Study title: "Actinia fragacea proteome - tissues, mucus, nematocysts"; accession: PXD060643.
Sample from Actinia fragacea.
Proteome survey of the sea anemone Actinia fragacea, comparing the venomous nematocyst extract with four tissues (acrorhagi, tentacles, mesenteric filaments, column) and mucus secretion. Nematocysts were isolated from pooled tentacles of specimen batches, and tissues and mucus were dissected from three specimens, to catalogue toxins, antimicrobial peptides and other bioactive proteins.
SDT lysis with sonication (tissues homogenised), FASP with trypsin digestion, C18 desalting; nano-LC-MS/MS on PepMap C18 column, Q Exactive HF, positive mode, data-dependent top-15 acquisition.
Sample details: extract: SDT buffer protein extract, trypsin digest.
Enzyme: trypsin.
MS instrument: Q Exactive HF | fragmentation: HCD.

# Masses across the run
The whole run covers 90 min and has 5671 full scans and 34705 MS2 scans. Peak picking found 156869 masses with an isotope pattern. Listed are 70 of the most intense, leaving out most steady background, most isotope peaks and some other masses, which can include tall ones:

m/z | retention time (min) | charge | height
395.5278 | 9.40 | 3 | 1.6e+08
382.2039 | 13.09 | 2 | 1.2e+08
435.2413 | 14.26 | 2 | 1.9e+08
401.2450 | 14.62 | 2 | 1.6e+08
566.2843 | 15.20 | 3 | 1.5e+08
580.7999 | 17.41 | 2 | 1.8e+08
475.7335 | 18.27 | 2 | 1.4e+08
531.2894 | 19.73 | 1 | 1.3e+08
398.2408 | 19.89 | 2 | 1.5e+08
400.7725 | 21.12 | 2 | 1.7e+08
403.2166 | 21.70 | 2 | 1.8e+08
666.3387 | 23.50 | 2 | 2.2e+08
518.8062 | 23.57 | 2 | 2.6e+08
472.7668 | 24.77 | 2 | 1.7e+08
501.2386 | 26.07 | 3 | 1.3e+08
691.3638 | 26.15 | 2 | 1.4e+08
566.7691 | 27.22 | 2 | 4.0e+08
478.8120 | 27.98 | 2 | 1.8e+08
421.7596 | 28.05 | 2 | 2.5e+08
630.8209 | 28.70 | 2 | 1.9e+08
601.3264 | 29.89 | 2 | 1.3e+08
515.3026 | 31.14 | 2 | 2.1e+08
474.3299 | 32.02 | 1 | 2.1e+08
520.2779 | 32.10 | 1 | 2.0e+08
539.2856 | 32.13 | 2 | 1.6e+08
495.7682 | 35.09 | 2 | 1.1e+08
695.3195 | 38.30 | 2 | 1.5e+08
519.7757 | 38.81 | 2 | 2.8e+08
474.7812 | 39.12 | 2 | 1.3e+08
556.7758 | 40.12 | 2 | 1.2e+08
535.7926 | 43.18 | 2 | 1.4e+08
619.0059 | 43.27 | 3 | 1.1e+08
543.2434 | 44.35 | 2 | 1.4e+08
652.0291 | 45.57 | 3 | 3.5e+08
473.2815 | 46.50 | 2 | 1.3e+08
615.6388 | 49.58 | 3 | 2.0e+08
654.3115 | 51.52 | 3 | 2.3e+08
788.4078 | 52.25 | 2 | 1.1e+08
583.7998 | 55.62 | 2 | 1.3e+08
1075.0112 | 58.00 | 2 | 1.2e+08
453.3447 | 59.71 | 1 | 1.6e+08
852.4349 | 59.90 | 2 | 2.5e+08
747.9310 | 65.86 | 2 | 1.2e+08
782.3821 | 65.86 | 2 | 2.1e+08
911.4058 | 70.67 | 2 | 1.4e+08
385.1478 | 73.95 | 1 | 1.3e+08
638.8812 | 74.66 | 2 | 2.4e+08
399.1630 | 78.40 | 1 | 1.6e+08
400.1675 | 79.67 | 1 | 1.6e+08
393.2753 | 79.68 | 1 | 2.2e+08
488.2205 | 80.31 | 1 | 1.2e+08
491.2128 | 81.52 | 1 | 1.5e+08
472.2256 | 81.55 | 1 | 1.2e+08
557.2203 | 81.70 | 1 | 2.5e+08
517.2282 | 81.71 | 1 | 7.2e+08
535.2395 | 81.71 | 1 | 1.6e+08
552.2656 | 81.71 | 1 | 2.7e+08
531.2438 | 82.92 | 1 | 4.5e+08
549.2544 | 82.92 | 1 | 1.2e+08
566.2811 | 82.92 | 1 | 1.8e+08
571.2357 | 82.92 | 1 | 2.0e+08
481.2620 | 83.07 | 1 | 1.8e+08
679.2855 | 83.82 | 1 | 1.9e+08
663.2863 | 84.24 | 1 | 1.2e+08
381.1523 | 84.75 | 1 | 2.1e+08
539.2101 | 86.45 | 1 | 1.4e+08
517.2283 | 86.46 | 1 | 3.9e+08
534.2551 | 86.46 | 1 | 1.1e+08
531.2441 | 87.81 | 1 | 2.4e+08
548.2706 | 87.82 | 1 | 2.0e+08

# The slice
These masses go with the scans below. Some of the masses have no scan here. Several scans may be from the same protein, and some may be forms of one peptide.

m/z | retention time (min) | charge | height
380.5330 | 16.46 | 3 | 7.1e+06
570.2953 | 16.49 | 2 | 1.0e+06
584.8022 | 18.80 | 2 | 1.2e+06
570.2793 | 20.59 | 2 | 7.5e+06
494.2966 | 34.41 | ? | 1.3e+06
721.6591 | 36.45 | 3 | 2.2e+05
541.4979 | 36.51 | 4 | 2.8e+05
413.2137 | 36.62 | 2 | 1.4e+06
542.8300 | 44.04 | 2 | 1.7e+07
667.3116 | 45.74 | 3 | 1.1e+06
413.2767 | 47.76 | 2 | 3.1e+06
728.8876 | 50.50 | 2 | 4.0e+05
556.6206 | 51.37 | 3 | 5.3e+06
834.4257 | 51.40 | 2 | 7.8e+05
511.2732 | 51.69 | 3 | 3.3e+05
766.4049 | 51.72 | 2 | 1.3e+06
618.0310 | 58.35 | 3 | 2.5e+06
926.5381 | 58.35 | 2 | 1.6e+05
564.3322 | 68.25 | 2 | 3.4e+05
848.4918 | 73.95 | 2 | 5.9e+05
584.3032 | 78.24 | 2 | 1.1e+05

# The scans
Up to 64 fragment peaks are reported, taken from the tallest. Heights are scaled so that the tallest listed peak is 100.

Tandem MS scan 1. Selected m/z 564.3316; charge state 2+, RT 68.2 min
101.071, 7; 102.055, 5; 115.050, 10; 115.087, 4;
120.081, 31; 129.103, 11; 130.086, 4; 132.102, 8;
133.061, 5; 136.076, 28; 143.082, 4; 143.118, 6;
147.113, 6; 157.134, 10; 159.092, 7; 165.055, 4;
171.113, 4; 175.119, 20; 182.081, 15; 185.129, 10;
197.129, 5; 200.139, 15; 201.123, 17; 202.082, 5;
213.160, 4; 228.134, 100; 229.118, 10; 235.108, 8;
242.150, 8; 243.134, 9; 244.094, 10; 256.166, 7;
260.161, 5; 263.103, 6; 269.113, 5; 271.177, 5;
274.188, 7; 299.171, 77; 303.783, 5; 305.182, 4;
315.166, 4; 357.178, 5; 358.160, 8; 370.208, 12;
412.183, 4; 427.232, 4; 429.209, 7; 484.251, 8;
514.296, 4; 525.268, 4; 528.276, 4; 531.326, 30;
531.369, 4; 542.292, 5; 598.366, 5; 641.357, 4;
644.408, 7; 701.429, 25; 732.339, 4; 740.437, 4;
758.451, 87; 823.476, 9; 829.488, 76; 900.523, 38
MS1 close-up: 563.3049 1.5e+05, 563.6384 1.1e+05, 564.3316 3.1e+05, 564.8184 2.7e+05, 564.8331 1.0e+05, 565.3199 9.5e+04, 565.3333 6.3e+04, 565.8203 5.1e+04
Annotated peaks: 175.119 [y1 +R], 274.188 [y2 +V], 531.326 [y5 +GSI], 644.408 [y6 +L], 701.429 [y7 +G], 758.451 [y8 +G], 829.488 [y9 +A], 900.523 [y10 +A], 115.050 [b1 +(+43.01)-A], 228.134 [b2 +L], 299.171 [b3 +A], 370.208 [b4 +A], 427.232 [b5 +G], 484.251 [b6 +G], 514.296 [y5-NH3], 740.437 [y8-H2O], 200.139 [a2], 271.177 [a3], 115.087 [int AA-CO], 143.082 [int AA], 143.118 [int GL-CO], 157.134 [int LA-CO], 171.113 [int GL], 185.129 [int LA], 201.123 [int SI], 213.160 [int IV], 256.166 [int LAA], 315.166 [int GLGS]
Leading candidate: (+43.01)-ALAAGGLGSIVR (prob. 0.90)
Protein: Actin-related protein 2/3 complex subunit 5 (LOC116303499, A0A6P8IPW5, Actinia tenebrosa)

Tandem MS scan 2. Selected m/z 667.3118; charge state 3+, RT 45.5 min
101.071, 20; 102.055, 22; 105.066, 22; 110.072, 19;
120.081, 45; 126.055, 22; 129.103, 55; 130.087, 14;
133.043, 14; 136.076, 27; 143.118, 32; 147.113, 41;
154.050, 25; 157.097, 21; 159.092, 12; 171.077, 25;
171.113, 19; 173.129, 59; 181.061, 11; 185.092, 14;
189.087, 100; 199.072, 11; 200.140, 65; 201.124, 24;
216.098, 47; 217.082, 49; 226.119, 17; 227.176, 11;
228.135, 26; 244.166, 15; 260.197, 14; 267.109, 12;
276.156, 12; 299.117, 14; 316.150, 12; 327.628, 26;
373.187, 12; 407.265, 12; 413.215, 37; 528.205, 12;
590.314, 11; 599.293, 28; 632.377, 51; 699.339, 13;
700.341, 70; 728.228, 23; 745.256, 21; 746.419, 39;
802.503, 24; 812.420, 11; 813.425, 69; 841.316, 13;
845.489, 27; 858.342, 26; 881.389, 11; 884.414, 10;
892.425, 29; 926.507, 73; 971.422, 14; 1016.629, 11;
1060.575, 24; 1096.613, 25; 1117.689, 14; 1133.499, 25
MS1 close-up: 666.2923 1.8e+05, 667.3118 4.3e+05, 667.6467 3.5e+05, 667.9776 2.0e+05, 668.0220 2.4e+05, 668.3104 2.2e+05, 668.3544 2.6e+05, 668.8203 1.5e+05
Annotated peaks: 147.113 [y1 +K], 276.156 [y2 +E], 413.215 [y3 +H], 599.293 [y4 +W], 700.341 [y5 +T], 813.425 [y6 +L], 926.507 [y7 +L], 1096.613 [y9 +GI], 892.425 [y15 2+], 217.082 [b2 +SE], 129.103 [y1-H2O], 130.087 [y1-NH3], 199.072 [b2-H2O], 189.087 [a2], 528.205 [int PSDNN], 102.055 [E immonium], 110.072 [H immonium], 133.043 [C(cam) immonium], 159.092 [W immonium]
Leading candidate: SEPSDNNC(+57.02)GILLTWHEK (prob. 0.99)
Protein: Actin-related protein 2/3 complex subunit 5 (LOC116303499, A0A6P8IPW5, Actinia tenebrosa)

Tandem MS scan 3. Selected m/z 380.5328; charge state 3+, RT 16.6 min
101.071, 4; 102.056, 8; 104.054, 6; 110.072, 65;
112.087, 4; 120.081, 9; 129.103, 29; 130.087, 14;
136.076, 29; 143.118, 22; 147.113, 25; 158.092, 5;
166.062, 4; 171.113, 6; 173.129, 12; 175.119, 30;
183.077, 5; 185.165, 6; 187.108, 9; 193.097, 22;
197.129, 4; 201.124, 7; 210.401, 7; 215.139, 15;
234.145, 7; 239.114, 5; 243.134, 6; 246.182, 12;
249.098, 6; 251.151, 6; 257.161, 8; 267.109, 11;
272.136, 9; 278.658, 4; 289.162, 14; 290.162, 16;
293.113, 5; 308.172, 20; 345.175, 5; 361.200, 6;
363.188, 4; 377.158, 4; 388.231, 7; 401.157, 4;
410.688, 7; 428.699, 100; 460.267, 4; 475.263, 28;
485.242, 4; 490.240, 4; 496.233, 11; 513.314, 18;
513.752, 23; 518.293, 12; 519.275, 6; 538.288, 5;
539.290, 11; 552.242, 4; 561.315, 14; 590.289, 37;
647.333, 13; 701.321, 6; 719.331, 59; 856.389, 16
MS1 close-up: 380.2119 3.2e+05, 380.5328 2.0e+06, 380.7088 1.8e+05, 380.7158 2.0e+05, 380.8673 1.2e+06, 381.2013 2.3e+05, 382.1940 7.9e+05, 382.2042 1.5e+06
Annotated peaks: 175.119 [y1 +R], 289.162 [y2 +N], 388.231 [y3 +V], 475.263 [y4 +S], 590.289 [y5 +D], 719.331 [y6 +E], 856.389 [y7 +H], 428.699 [y7 2+], 485.242 [y8 2+ +I], 513.752 [y9 2+ +G], 171.113 [b2 +LG], 158.092 [y1-NH3], 272.136 [y2-NH3], 701.321 [y6-H2O], 143.118 [a2], 187.108 [int SV], 239.114 [int HE-CO], 249.098 [int HE-H2O], 251.151 [int IH], 267.109 [int HE], 308.172 [int GIH], 102.056 [E immonium], 110.072 [H immonium], 112.087 [R-NH3 immonium]
Leading candidate: LGIHEDSVNR (prob. 0.99)
Protein: Heat shock protein HSP 90-alpha-like (LOC116301725, A0A6P8IJR4, Actinia tenebrosa)

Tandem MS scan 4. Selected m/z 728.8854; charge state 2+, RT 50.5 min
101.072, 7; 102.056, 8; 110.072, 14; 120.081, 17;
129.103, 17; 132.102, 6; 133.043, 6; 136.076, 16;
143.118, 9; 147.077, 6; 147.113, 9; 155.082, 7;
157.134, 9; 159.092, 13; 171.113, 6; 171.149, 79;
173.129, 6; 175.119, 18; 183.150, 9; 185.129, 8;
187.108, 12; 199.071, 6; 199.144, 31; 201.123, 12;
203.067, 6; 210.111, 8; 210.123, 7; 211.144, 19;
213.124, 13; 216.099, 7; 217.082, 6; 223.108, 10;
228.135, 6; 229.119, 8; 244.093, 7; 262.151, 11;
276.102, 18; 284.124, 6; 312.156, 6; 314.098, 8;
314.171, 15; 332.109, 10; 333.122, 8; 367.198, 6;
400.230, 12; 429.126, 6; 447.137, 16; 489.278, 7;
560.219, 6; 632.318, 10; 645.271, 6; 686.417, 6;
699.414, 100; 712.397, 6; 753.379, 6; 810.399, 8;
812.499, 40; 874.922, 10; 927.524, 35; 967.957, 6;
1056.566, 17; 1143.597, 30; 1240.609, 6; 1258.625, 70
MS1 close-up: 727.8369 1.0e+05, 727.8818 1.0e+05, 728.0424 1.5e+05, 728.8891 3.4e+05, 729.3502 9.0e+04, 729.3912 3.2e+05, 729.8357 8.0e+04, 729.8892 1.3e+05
Annotated peaks: 175.119 [y1 +R], 262.151 [y2 +S], 489.278 [y4 +NI], 699.414 [y6 +PL], 812.499 [y7 +L], 927.524 [y8 +D], 1056.566 [y9 +E], 1143.597 [y10 +S], 1258.625 [y11 +D], 199.144 [b2 +VV], 314.171 [b3 +D], 645.271 [b6 +SED], 1240.609 [y11-H2O], 171.149 [a2], 173.129 [int IS-CO], 183.150 [int LP-CO], 199.071 [int SE-H2O], 201.123 [int IS], 203.067 [int DS], 211.144 [int LP], 217.082 [int SE], 228.135 [int LN], 229.119 [int DL], 314.098 [int DSE-H2O], 332.109 [int DSE], 447.137 [int DSED], 102.056 [E immonium]
Leading candidate: VVDSEDLPLNISR (prob. 0.95); alternatively VVDSEDIPLNLSR (prob. 0.05)
The sequence fits with Ile and with Leu.
Protein: Heat shock protein HSP 90-alpha-like (LOC116301725, A0A6P8IJR4, Actinia tenebrosa)

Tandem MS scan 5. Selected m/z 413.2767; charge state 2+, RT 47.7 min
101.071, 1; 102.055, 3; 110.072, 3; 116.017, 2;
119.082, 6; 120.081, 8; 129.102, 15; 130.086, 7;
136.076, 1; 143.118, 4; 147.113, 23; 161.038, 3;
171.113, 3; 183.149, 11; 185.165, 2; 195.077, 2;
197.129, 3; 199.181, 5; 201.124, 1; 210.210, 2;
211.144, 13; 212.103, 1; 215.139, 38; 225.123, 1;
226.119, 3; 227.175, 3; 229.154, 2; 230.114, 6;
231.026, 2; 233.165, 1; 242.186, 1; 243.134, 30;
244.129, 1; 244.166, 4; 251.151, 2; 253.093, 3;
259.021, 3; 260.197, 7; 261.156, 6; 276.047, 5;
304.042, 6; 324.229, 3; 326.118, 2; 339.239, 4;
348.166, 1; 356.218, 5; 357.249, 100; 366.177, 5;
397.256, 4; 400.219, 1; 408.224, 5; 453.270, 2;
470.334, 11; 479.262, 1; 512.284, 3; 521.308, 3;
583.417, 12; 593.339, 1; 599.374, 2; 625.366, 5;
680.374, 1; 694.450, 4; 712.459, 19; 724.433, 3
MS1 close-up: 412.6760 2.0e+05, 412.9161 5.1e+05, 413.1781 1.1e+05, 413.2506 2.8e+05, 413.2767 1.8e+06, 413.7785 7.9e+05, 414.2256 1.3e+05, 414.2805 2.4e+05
Annotated peaks: 147.113 [y1 +K], 260.197 [y2 +L], 357.249 [y3 +P], 470.334 [y4 +I], 583.417 [y5 +I], 712.459 [y6 +E], 243.134 [b2 +IE], 356.218 [b3 +I], 129.102 [y1-H2O], 130.086 [y1-NH3], 242.186 [y2-H2O], 339.239 [y3-H2O], 694.450 [y6-H2O], 225.123 [b2-H2O], 215.139 [a2], 183.149 [int IP-CO], 199.181 [int II-CO], 211.144 [int IP], 227.175 [int II], 324.229 [int IIP], 453.270 [int EIIP], 102.055 [E immonium]
Leading candidate: IEIIPLK (prob. 0.98)
Protein: Heat shock protein HSP 90-alpha-like (LOC116301725, A0A6P8IJR4, Actinia tenebrosa)
Probable second peptide in the scan: TQIGLVLDHLK [z=3] - 230.114 [b2], 397.256 [y3], 400.219 [b4], 512.284 [y4], 625.366 [y5], 724.433 [y6]

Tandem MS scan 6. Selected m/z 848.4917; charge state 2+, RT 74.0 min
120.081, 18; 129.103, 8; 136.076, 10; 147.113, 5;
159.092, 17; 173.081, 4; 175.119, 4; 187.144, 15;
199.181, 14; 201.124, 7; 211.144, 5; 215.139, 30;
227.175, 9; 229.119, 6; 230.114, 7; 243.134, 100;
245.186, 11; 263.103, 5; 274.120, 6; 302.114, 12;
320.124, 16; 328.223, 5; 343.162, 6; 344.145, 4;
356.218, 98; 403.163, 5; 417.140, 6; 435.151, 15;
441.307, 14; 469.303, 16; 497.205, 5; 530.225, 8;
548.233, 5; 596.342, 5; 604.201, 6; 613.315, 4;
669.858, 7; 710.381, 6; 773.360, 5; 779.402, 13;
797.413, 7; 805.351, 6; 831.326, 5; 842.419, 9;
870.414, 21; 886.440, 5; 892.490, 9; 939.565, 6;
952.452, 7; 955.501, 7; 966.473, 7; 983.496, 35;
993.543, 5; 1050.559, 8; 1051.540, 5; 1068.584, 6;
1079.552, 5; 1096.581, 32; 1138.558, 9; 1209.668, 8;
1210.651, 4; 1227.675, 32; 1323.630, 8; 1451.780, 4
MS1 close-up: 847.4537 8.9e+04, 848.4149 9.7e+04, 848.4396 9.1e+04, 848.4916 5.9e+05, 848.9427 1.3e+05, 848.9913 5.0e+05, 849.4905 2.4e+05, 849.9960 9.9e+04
Compared with scan 5, this peptide measures about 870.43 Da heavier. Recurring here: scan 5's b2 and b3. Moved by the same mass: that scan's y3 to 1227.675 (y10 here).
Annotated peaks: 245.186 [y2 +II], 1227.675 [y10], 243.134 [b2 +IE], 356.218 [b3 +I], 469.303 [b4 +I], 669.858 [b11 2+], 1451.780 [b12 +L], 227.175 [y2-H2O], 1209.668 [y10-H2O], 1210.651 [y10-NH3], 215.139 [a2], 328.223 [a3], 441.307 [a4], 596.342 [int PLKEQ], 710.381 [int PLKEQN]
Leading candidate: IEIIPLKEQNC(+57.02)LII (prob. 0.70)
Protein: Heat shock protein HSP 90-alpha-like (LOC116301725, A0A6P8IJR4, Actinia tenebrosa), if the peptide is right

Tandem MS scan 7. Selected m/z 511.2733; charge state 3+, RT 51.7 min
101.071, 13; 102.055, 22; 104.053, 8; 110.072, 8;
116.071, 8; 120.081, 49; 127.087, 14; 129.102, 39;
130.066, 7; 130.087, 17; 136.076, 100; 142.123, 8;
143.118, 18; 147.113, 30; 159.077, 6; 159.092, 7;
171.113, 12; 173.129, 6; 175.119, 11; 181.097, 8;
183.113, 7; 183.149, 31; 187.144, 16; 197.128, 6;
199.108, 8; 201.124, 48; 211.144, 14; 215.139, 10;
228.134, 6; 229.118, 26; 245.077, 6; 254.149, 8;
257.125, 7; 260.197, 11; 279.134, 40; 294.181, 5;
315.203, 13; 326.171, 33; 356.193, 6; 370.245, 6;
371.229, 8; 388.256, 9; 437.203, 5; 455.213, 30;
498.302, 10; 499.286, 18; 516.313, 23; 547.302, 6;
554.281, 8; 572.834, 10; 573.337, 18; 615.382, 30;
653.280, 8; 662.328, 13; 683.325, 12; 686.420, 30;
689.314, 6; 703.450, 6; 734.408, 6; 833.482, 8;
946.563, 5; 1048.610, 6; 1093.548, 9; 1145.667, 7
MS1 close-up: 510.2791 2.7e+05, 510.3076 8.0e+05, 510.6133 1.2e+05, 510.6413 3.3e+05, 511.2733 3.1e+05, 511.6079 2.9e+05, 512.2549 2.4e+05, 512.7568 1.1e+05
Annotated peaks: 147.113 [y1 +K], 260.197 [y2 +L], 388.256 [y3 +Q], 516.313 [y4 +Q], 615.382 [y5 +V], 686.420 [y6 +A], 1093.548 [y9 +DEY], 229.118 [b2 +VE], 326.171 [b3 +P], 554.281 [b5 +ID], 683.325 [b6 +E], 129.102 [y1-H2O], 130.087 [y1-NH3], 370.245 [y3-H2O], 371.229 [y3-NH3], 498.302 [y4-H2O], 499.286 [y4-NH3], 201.124 [a2], 143.118 [int AV-CO], 171.113 [int AV], 183.149 [int PI-CO], 211.144 [int PI], 228.134 [int VQ], 245.077 [int DE], 257.125 [int QQ], 356.193 [int VQQ], 455.213 [int EPID], 689.314 [int PIDEYA], 101.071 [Q immonium], 102.055 [E immonium], 136.076 [Y immonium]
Leading candidate: VEPIDEYAVQQLK (prob. 0.99)
Protein: Heat shock protein HSP 90-alpha-like (LOC116301725, A0A6P8IJR4, Actinia tenebrosa)

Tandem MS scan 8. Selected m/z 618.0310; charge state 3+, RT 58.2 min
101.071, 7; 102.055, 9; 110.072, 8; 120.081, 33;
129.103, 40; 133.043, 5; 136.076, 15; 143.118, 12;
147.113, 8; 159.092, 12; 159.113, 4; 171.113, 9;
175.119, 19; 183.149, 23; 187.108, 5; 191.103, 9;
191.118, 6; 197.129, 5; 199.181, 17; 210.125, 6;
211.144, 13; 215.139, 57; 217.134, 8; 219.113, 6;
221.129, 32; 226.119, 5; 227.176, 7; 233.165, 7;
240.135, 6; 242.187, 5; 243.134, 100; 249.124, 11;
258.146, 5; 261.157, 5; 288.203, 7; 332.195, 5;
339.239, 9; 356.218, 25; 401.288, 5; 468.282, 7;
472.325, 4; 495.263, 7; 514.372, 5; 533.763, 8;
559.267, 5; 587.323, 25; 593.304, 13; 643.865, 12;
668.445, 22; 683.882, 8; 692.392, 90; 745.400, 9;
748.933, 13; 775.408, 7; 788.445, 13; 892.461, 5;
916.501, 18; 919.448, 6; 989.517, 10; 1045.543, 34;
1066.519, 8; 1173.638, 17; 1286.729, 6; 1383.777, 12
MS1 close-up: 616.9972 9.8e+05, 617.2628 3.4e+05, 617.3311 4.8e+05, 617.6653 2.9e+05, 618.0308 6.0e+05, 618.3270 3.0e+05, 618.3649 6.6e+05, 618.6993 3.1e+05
Against scan 5, this peptide measures about 1026.53 Da heavier. Shared peaks include scan 5's b2 and b3. Moved by the same mass: that scan's y1 to 1173.638 (y9 here), y2 to 1286.729 (y10 here), y3 to 1383.777 (y11 here).
Annotated peaks: 175.119 [y1 +R], 288.203 [y2 +I], 401.288 [y3 +I], 514.372 [y4 +L], 788.445 [y6 +NC(+57.02)], 916.501 [y7 +Q], 1045.543 [y8 +E], 1173.638 [y9 +K], 587.323 [y9 2+], 1286.729 [y10 +L], 643.865 [y10 2+], 1383.777 [y11 +P], 692.392 [y11 2+], 748.933 [y12 2+ +I], 243.134 [b2 +IE], 356.218 [b3 +I], 683.882 [y11-NH3 2+], 215.139 [a2], 183.149 [int IP-CO], 199.181 [int II-CO], 211.144 [int IP], 227.176 [int II], 240.135 [int KE-H2O], 242.187 [int LK], 258.146 [int KE], 339.239 [int PLK], 468.282 [int PLKE], 101.071 [Q immonium], 102.055 [E immonium], 133.043 [C(cam) immonium]
Leading candidate: IEIIPLKEQNC(+57.02)LIIR (prob. 0.99)
Protein: Heat shock protein HSP 90-alpha-like (LOC116301725, A0A6P8IJR4, Actinia tenebrosa)

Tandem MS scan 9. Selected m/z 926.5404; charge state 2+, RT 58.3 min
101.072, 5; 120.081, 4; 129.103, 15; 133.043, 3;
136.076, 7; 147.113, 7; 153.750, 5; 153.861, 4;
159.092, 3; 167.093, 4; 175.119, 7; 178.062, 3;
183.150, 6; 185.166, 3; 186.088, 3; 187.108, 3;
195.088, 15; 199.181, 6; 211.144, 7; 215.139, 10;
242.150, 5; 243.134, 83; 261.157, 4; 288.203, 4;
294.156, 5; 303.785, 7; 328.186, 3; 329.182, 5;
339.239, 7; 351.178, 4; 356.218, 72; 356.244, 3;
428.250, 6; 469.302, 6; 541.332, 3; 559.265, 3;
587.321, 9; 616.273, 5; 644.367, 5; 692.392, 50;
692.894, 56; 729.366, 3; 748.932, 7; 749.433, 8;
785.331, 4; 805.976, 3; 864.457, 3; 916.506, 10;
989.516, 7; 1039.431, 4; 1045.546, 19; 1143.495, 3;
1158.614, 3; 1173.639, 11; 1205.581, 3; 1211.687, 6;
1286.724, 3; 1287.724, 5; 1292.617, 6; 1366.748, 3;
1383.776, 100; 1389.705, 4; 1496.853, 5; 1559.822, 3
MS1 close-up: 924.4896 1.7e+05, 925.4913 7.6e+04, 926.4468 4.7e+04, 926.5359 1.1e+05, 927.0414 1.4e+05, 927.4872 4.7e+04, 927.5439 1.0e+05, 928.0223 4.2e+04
The same neutral mass as scan 8, at another charge and at about the same time. Shared peaks include scan 8's y7, y8, y9, y9 2+, y10, y11, y11 2+ and y12 2+.
Annotated peaks: 175.119 [y1 +R], 288.203 [y2 +I], 916.506 [y7], 1045.546 [y8 +E], 1173.639 [y9 +K], 587.321 [y9 2+], 1286.724 [y10 +L], 1383.776 [y11 +P], 692.392 [y11 2+], 1496.853 [y12 +I], 748.932 [y12 2+], 243.134 [b2 +IE], 356.218 [b3 +I], 469.302 [b4 +I], 1366.748 [y11-NH3], 215.139 [a2], 183.150 [int IP-CO], 211.144 [int IP], 339.239 [int PLK], 101.072 [Q immonium], 133.043 [C(cam) immonium], 692.894 [y11 2+ 13C], 749.433 [y12 2+ 13C], 1287.724 [y10 13C]
Leading candidate: IEIIPLKEQNC(+57.02)LIIR (prob. 0.99)
Protein: Heat shock protein HSP 90-alpha-like (LOC116301725, A0A6P8IJR4, Actinia tenebrosa)

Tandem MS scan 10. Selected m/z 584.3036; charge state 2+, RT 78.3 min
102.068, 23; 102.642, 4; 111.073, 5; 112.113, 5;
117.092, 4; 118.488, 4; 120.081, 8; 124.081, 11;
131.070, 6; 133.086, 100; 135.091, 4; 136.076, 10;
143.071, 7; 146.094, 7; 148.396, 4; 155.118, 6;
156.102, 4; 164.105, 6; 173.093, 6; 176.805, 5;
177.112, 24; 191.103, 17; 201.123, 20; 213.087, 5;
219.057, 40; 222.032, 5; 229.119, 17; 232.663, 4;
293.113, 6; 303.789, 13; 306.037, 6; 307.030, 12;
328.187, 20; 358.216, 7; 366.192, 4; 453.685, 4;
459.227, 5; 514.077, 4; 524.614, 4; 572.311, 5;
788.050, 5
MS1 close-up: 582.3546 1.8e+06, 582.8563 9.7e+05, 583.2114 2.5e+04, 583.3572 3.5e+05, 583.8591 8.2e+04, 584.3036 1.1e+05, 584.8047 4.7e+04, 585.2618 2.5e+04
Annotated peaks: 191.103 [y2 +TA], 229.119 [b2 +DL], 328.187 [b3 +V], 459.227 [b4 +M], 572.311 [b5 +L], 173.093 [y2-H2O], 201.123 [a2], 358.216 [int MLL], 136.076 [Y immonium]
Leading candidate: DLVMLLYETA (prob. 0.99)
Protein: Heat shock protein HSP 90-alpha-like (LOC116301725, A0A6P8IJR4, Actinia tenebrosa)

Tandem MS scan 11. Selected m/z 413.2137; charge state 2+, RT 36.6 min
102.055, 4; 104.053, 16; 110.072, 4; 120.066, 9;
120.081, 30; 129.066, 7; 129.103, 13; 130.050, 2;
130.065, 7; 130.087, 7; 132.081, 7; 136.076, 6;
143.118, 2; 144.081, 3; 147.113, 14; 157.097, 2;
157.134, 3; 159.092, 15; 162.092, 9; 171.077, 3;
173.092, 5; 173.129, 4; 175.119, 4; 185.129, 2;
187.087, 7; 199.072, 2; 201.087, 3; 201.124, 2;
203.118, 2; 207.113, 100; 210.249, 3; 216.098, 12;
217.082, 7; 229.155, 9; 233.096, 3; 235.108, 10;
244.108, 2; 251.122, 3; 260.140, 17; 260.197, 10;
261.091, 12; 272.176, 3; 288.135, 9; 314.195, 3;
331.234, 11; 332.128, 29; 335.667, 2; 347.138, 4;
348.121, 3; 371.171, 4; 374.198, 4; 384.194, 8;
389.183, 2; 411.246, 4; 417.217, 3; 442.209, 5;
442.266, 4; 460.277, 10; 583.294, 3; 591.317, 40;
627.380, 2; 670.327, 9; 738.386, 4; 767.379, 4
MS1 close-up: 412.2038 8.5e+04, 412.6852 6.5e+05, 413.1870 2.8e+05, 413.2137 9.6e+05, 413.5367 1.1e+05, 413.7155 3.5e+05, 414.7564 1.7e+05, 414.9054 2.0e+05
Annotated peaks: 147.113 [y1 +K], 260.197 [y2 +L], 331.234 [y3 +A], 460.277 [y4 +E], 591.317 [y5 +M], 738.386 [y6 +F], 235.108 [b2 +SF], 129.103 [y1-H2O], 130.087 [y1-NH3], 442.266 [y4-H2O], 207.113 [a2], 157.134 [int AL-CO], 173.092 [int EA-CO], 185.129 [int AL], 201.087 [int EA], 233.096 [int ME-CO], 261.091 [int ME], 332.128 [int MEA], 102.055 [E immonium], 104.053 [M immonium], 120.081 [F immonium]
Leading candidate: SFMEALK (prob. 0.99)
Protein: Heat shock protein HSP 90-alpha-like (LOC116301725, A0A6P8IJR4, Actinia tenebrosa)

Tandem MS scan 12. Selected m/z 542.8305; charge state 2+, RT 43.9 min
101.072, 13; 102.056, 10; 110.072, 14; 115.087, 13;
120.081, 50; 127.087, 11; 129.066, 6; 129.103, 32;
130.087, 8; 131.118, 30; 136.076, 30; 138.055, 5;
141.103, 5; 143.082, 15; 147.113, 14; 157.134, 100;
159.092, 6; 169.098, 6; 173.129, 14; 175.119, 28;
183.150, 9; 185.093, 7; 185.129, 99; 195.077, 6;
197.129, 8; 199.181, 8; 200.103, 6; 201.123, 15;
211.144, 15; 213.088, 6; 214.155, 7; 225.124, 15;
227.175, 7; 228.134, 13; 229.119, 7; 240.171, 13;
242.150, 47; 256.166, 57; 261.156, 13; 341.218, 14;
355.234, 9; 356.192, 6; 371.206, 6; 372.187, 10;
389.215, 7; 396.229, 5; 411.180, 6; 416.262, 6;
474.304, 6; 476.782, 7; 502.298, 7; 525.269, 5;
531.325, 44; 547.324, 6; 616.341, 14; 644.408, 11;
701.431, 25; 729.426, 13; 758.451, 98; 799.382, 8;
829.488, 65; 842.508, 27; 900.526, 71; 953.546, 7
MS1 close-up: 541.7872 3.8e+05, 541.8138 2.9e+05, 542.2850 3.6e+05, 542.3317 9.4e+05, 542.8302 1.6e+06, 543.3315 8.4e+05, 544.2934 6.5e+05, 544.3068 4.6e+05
Relative to scan 1, the neutral mass is about 43.00 Da lighter. The peaks in common include scan 1's y1, y5, y6, y7, y8, y9 and y10. Shifted by that mass: scan 1's b2 to 185.129, b3 to 256.166.
Annotated peaks: 175.119 [y1 +R], 474.304 [y4 +SIV], 531.325 [y5 +G], 644.408 [y6 +L], 701.431 [y7 +G], 758.451 [y8 +G], 829.488 [y9 +A], 900.526 [y10 +A], 185.129 [b2 +AL], 256.166 [b3 +A], 157.134 [a2], 101.072 [int AG-CO], 115.087 [int AA-CO], 129.066 [int AG], 143.082 [int AA], 173.129 [int SI-CO], 200.103 [int AAG], 201.123 [int SI], 228.134 [int GGL]
Leading candidate: ALAAGGLGSIVR (prob. 0.99)
Protein: Actin-related protein 2/3 complex subunit 5 (LOC116303499, A0A6P8IPW5, Actinia tenebrosa)

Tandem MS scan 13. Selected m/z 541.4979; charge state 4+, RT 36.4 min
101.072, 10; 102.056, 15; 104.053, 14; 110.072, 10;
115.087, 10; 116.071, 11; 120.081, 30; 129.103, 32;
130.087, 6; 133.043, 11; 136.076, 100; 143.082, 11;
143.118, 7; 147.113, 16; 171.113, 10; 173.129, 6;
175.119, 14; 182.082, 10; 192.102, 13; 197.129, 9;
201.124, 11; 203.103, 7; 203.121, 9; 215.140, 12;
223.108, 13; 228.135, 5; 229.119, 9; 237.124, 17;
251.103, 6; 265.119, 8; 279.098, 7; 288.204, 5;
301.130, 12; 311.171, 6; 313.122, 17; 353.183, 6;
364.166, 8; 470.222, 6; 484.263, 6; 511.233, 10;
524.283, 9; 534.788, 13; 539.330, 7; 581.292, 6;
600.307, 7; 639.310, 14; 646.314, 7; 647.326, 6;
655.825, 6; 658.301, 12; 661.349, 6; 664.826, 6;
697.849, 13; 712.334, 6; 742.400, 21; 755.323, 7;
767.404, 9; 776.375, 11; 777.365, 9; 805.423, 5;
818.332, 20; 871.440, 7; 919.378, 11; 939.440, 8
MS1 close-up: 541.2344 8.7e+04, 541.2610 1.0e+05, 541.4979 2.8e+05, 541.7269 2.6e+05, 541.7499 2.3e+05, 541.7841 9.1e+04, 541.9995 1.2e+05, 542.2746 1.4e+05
Annotated peaks: 175.119 [y1 +R], 524.283 [y4 +YVS], 639.310 [y5 +D], 767.404 [y6 +K], 484.263 [y8 2+ +SL], 534.788 [y9 2+ +T], 600.307 [y10 2+ +M], 664.826 [y11 2+ +E], 301.130 [b2 +YH], 655.825 [y11-H2O 2+], 102.056 [E immonium], 104.053 [M immonium], 110.072 [H immonium], 136.076 [Y immonium]
Leading candidate: YHSSTSGDEMTSLKDYVSR (prob. 0.99)
Protein: Heat shock protein HSP 90-alpha-like (LOC116301725, A0A6P8IJR4, Actinia tenebrosa)
Probable second peptide in the scan: YTC(+57.02)FFC(+57.02)GK [z=2] - 147.113 [y1], 265.119 [b2], 364.166 [y3], 511.233 [y4], 658.301 [y5], 818.332 [y6], 919.378 [y7]

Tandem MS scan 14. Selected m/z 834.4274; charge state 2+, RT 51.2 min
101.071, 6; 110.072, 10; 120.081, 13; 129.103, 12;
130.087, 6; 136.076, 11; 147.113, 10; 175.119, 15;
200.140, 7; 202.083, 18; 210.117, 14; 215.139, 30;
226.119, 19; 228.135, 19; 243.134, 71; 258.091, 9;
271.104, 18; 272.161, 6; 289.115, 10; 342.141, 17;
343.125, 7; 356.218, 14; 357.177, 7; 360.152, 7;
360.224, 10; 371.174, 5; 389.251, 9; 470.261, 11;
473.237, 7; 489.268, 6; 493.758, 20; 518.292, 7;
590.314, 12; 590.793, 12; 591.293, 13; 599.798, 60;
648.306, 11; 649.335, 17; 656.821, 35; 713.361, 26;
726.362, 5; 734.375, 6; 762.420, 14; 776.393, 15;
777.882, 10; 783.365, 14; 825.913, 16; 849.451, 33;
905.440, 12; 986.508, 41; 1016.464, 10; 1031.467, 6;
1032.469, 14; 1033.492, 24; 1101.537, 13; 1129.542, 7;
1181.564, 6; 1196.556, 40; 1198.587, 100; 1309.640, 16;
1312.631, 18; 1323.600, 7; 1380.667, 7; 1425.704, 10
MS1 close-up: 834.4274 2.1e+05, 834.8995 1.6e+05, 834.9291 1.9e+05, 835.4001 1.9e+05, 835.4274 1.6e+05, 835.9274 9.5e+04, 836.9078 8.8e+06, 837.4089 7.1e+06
Annotated peaks: 175.119 [y1 +R], 389.251 [y3 +TL], 518.292 [y4 +E], 649.335 [y5 +M], 762.420 [y6 +I], 849.451 [y7 +S], 986.508 [y8 +H], 493.758 [y8 2+], 1101.537 [y9 +D], 1198.587 [y10 +P], 599.798 [y10 2+], 1312.631 [y11 +N], 656.821 [y11 2+], 1425.704 [y12 +I], 713.361 [y12 2+], 777.882 [y13 2+ +E], 243.134 [b2 +LE], 356.218 [b3 +I], 470.261 [b4 +N], 1181.564 [y10-NH3], 590.793 [y10-H2O 2+], 648.306 [y11-NH3 2+], 215.139 [a2], 825.913 [precursor-NH3 2+], 200.140 [int IN-CO], 228.135 [int IN], 357.177 [int EIN], 110.072 [H immonium], 591.293 [y10-H2O 2+ 13C]
Leading candidate: LEINPDHSIMETLR (prob. 0.99)
Protein: Heat shock protein HSP 90-alpha-like (LOC116301725, A0A6P8IJR4, Actinia tenebrosa)

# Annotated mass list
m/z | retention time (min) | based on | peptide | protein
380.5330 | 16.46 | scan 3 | LGIHEDSVNR | Heat shock protein HSP 90-alpha-like (A0A6P8IJR4)
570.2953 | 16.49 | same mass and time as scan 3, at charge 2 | LGIHEDSVNR | Heat shock protein HSP 90-alpha-like (A0A6P8IJR4)
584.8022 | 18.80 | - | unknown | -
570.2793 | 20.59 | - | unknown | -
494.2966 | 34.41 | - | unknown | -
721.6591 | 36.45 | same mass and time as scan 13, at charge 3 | YHSSTSGDEMTSLKDYVSR | Heat shock protein HSP 90-alpha-like (A0A6P8IJR4)
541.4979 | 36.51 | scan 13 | YHSSTSGDEMTSLKDYVSR | Heat shock protein HSP 90-alpha-like (A0A6P8IJR4)
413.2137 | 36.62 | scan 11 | SFMEALK | Heat shock protein HSP 90-alpha-like (A0A6P8IJR4)
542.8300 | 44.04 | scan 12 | ALAAGGLGSIVR | Actin-related protein 2/3 complex subunit 5 (A0A6P8IPW5)
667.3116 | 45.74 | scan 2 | SEPSDNNC(+57.02)GILLTWHEK | Actin-related protein 2/3 complex subunit 5 (A0A6P8IPW5)
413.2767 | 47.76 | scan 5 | IEIIPLK | Heat shock protein HSP 90-alpha-like (A0A6P8IJR4)
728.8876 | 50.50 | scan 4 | VVDSEDLPLNISR | Heat shock protein HSP 90-alpha-like (A0A6P8IJR4)
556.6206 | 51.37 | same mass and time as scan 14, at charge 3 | LEINPDHSIMETLR | Heat shock protein HSP 90-alpha-like (A0A6P8IJR4)
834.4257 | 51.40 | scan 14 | LEINPDHSIMETLR | Heat shock protein HSP 90-alpha-like (A0A6P8IJR4)
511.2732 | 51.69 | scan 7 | VEPIDEYAVQQLK | Heat shock protein HSP 90-alpha-like (A0A6P8IJR4)
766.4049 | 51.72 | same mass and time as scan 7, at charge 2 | VEPIDEYAVQQLK | Heat shock protein HSP 90-alpha-like (A0A6P8IJR4)
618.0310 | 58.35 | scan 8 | IEIIPLKEQNC(+57.02)LIIR | Heat shock protein HSP 90-alpha-like (A0A6P8IJR4)
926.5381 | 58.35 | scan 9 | IEIIPLKEQNC(+57.02)LIIR | Heat shock protein HSP 90-alpha-like (A0A6P8IJR4)
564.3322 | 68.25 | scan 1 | (+43.01)-ALAAGGLGSIVR | Actin-related protein 2/3 complex subunit 5 (A0A6P8IPW5)
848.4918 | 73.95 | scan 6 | IEIIPLKEQNC(+57.02)LII (uncertain) | Heat shock protein HSP 90-alpha-like (A0A6P8IJR4), if the peptide is right
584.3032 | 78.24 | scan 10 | DLVMLLYETA | Heat shock protein HSP 90-alpha-like (A0A6P8IJR4)

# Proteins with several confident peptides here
- Scans 1, 2 and 12: 2 peptides of Actin-related protein 2/3 complex subunit 5 (LOC116303499, A0A6P8IPW5, Actinia tenebrosa). These scans cover residues 113-141 of its 171 residues.
- Scans 3, 4, 5, 7, 8, 9, 10, 11, 13 and 14: 9 peptides of Heat shock protein HSP 90-alpha-like (LOC116301725, A0A6P8IJR4, Actinia tenebrosa). These scans cover residues 77-91, 116-122, 382-394, 441-450, 459-477, 516-528, 628-641 and 655-664 of its 728 residues. Scan 6 may belong here too.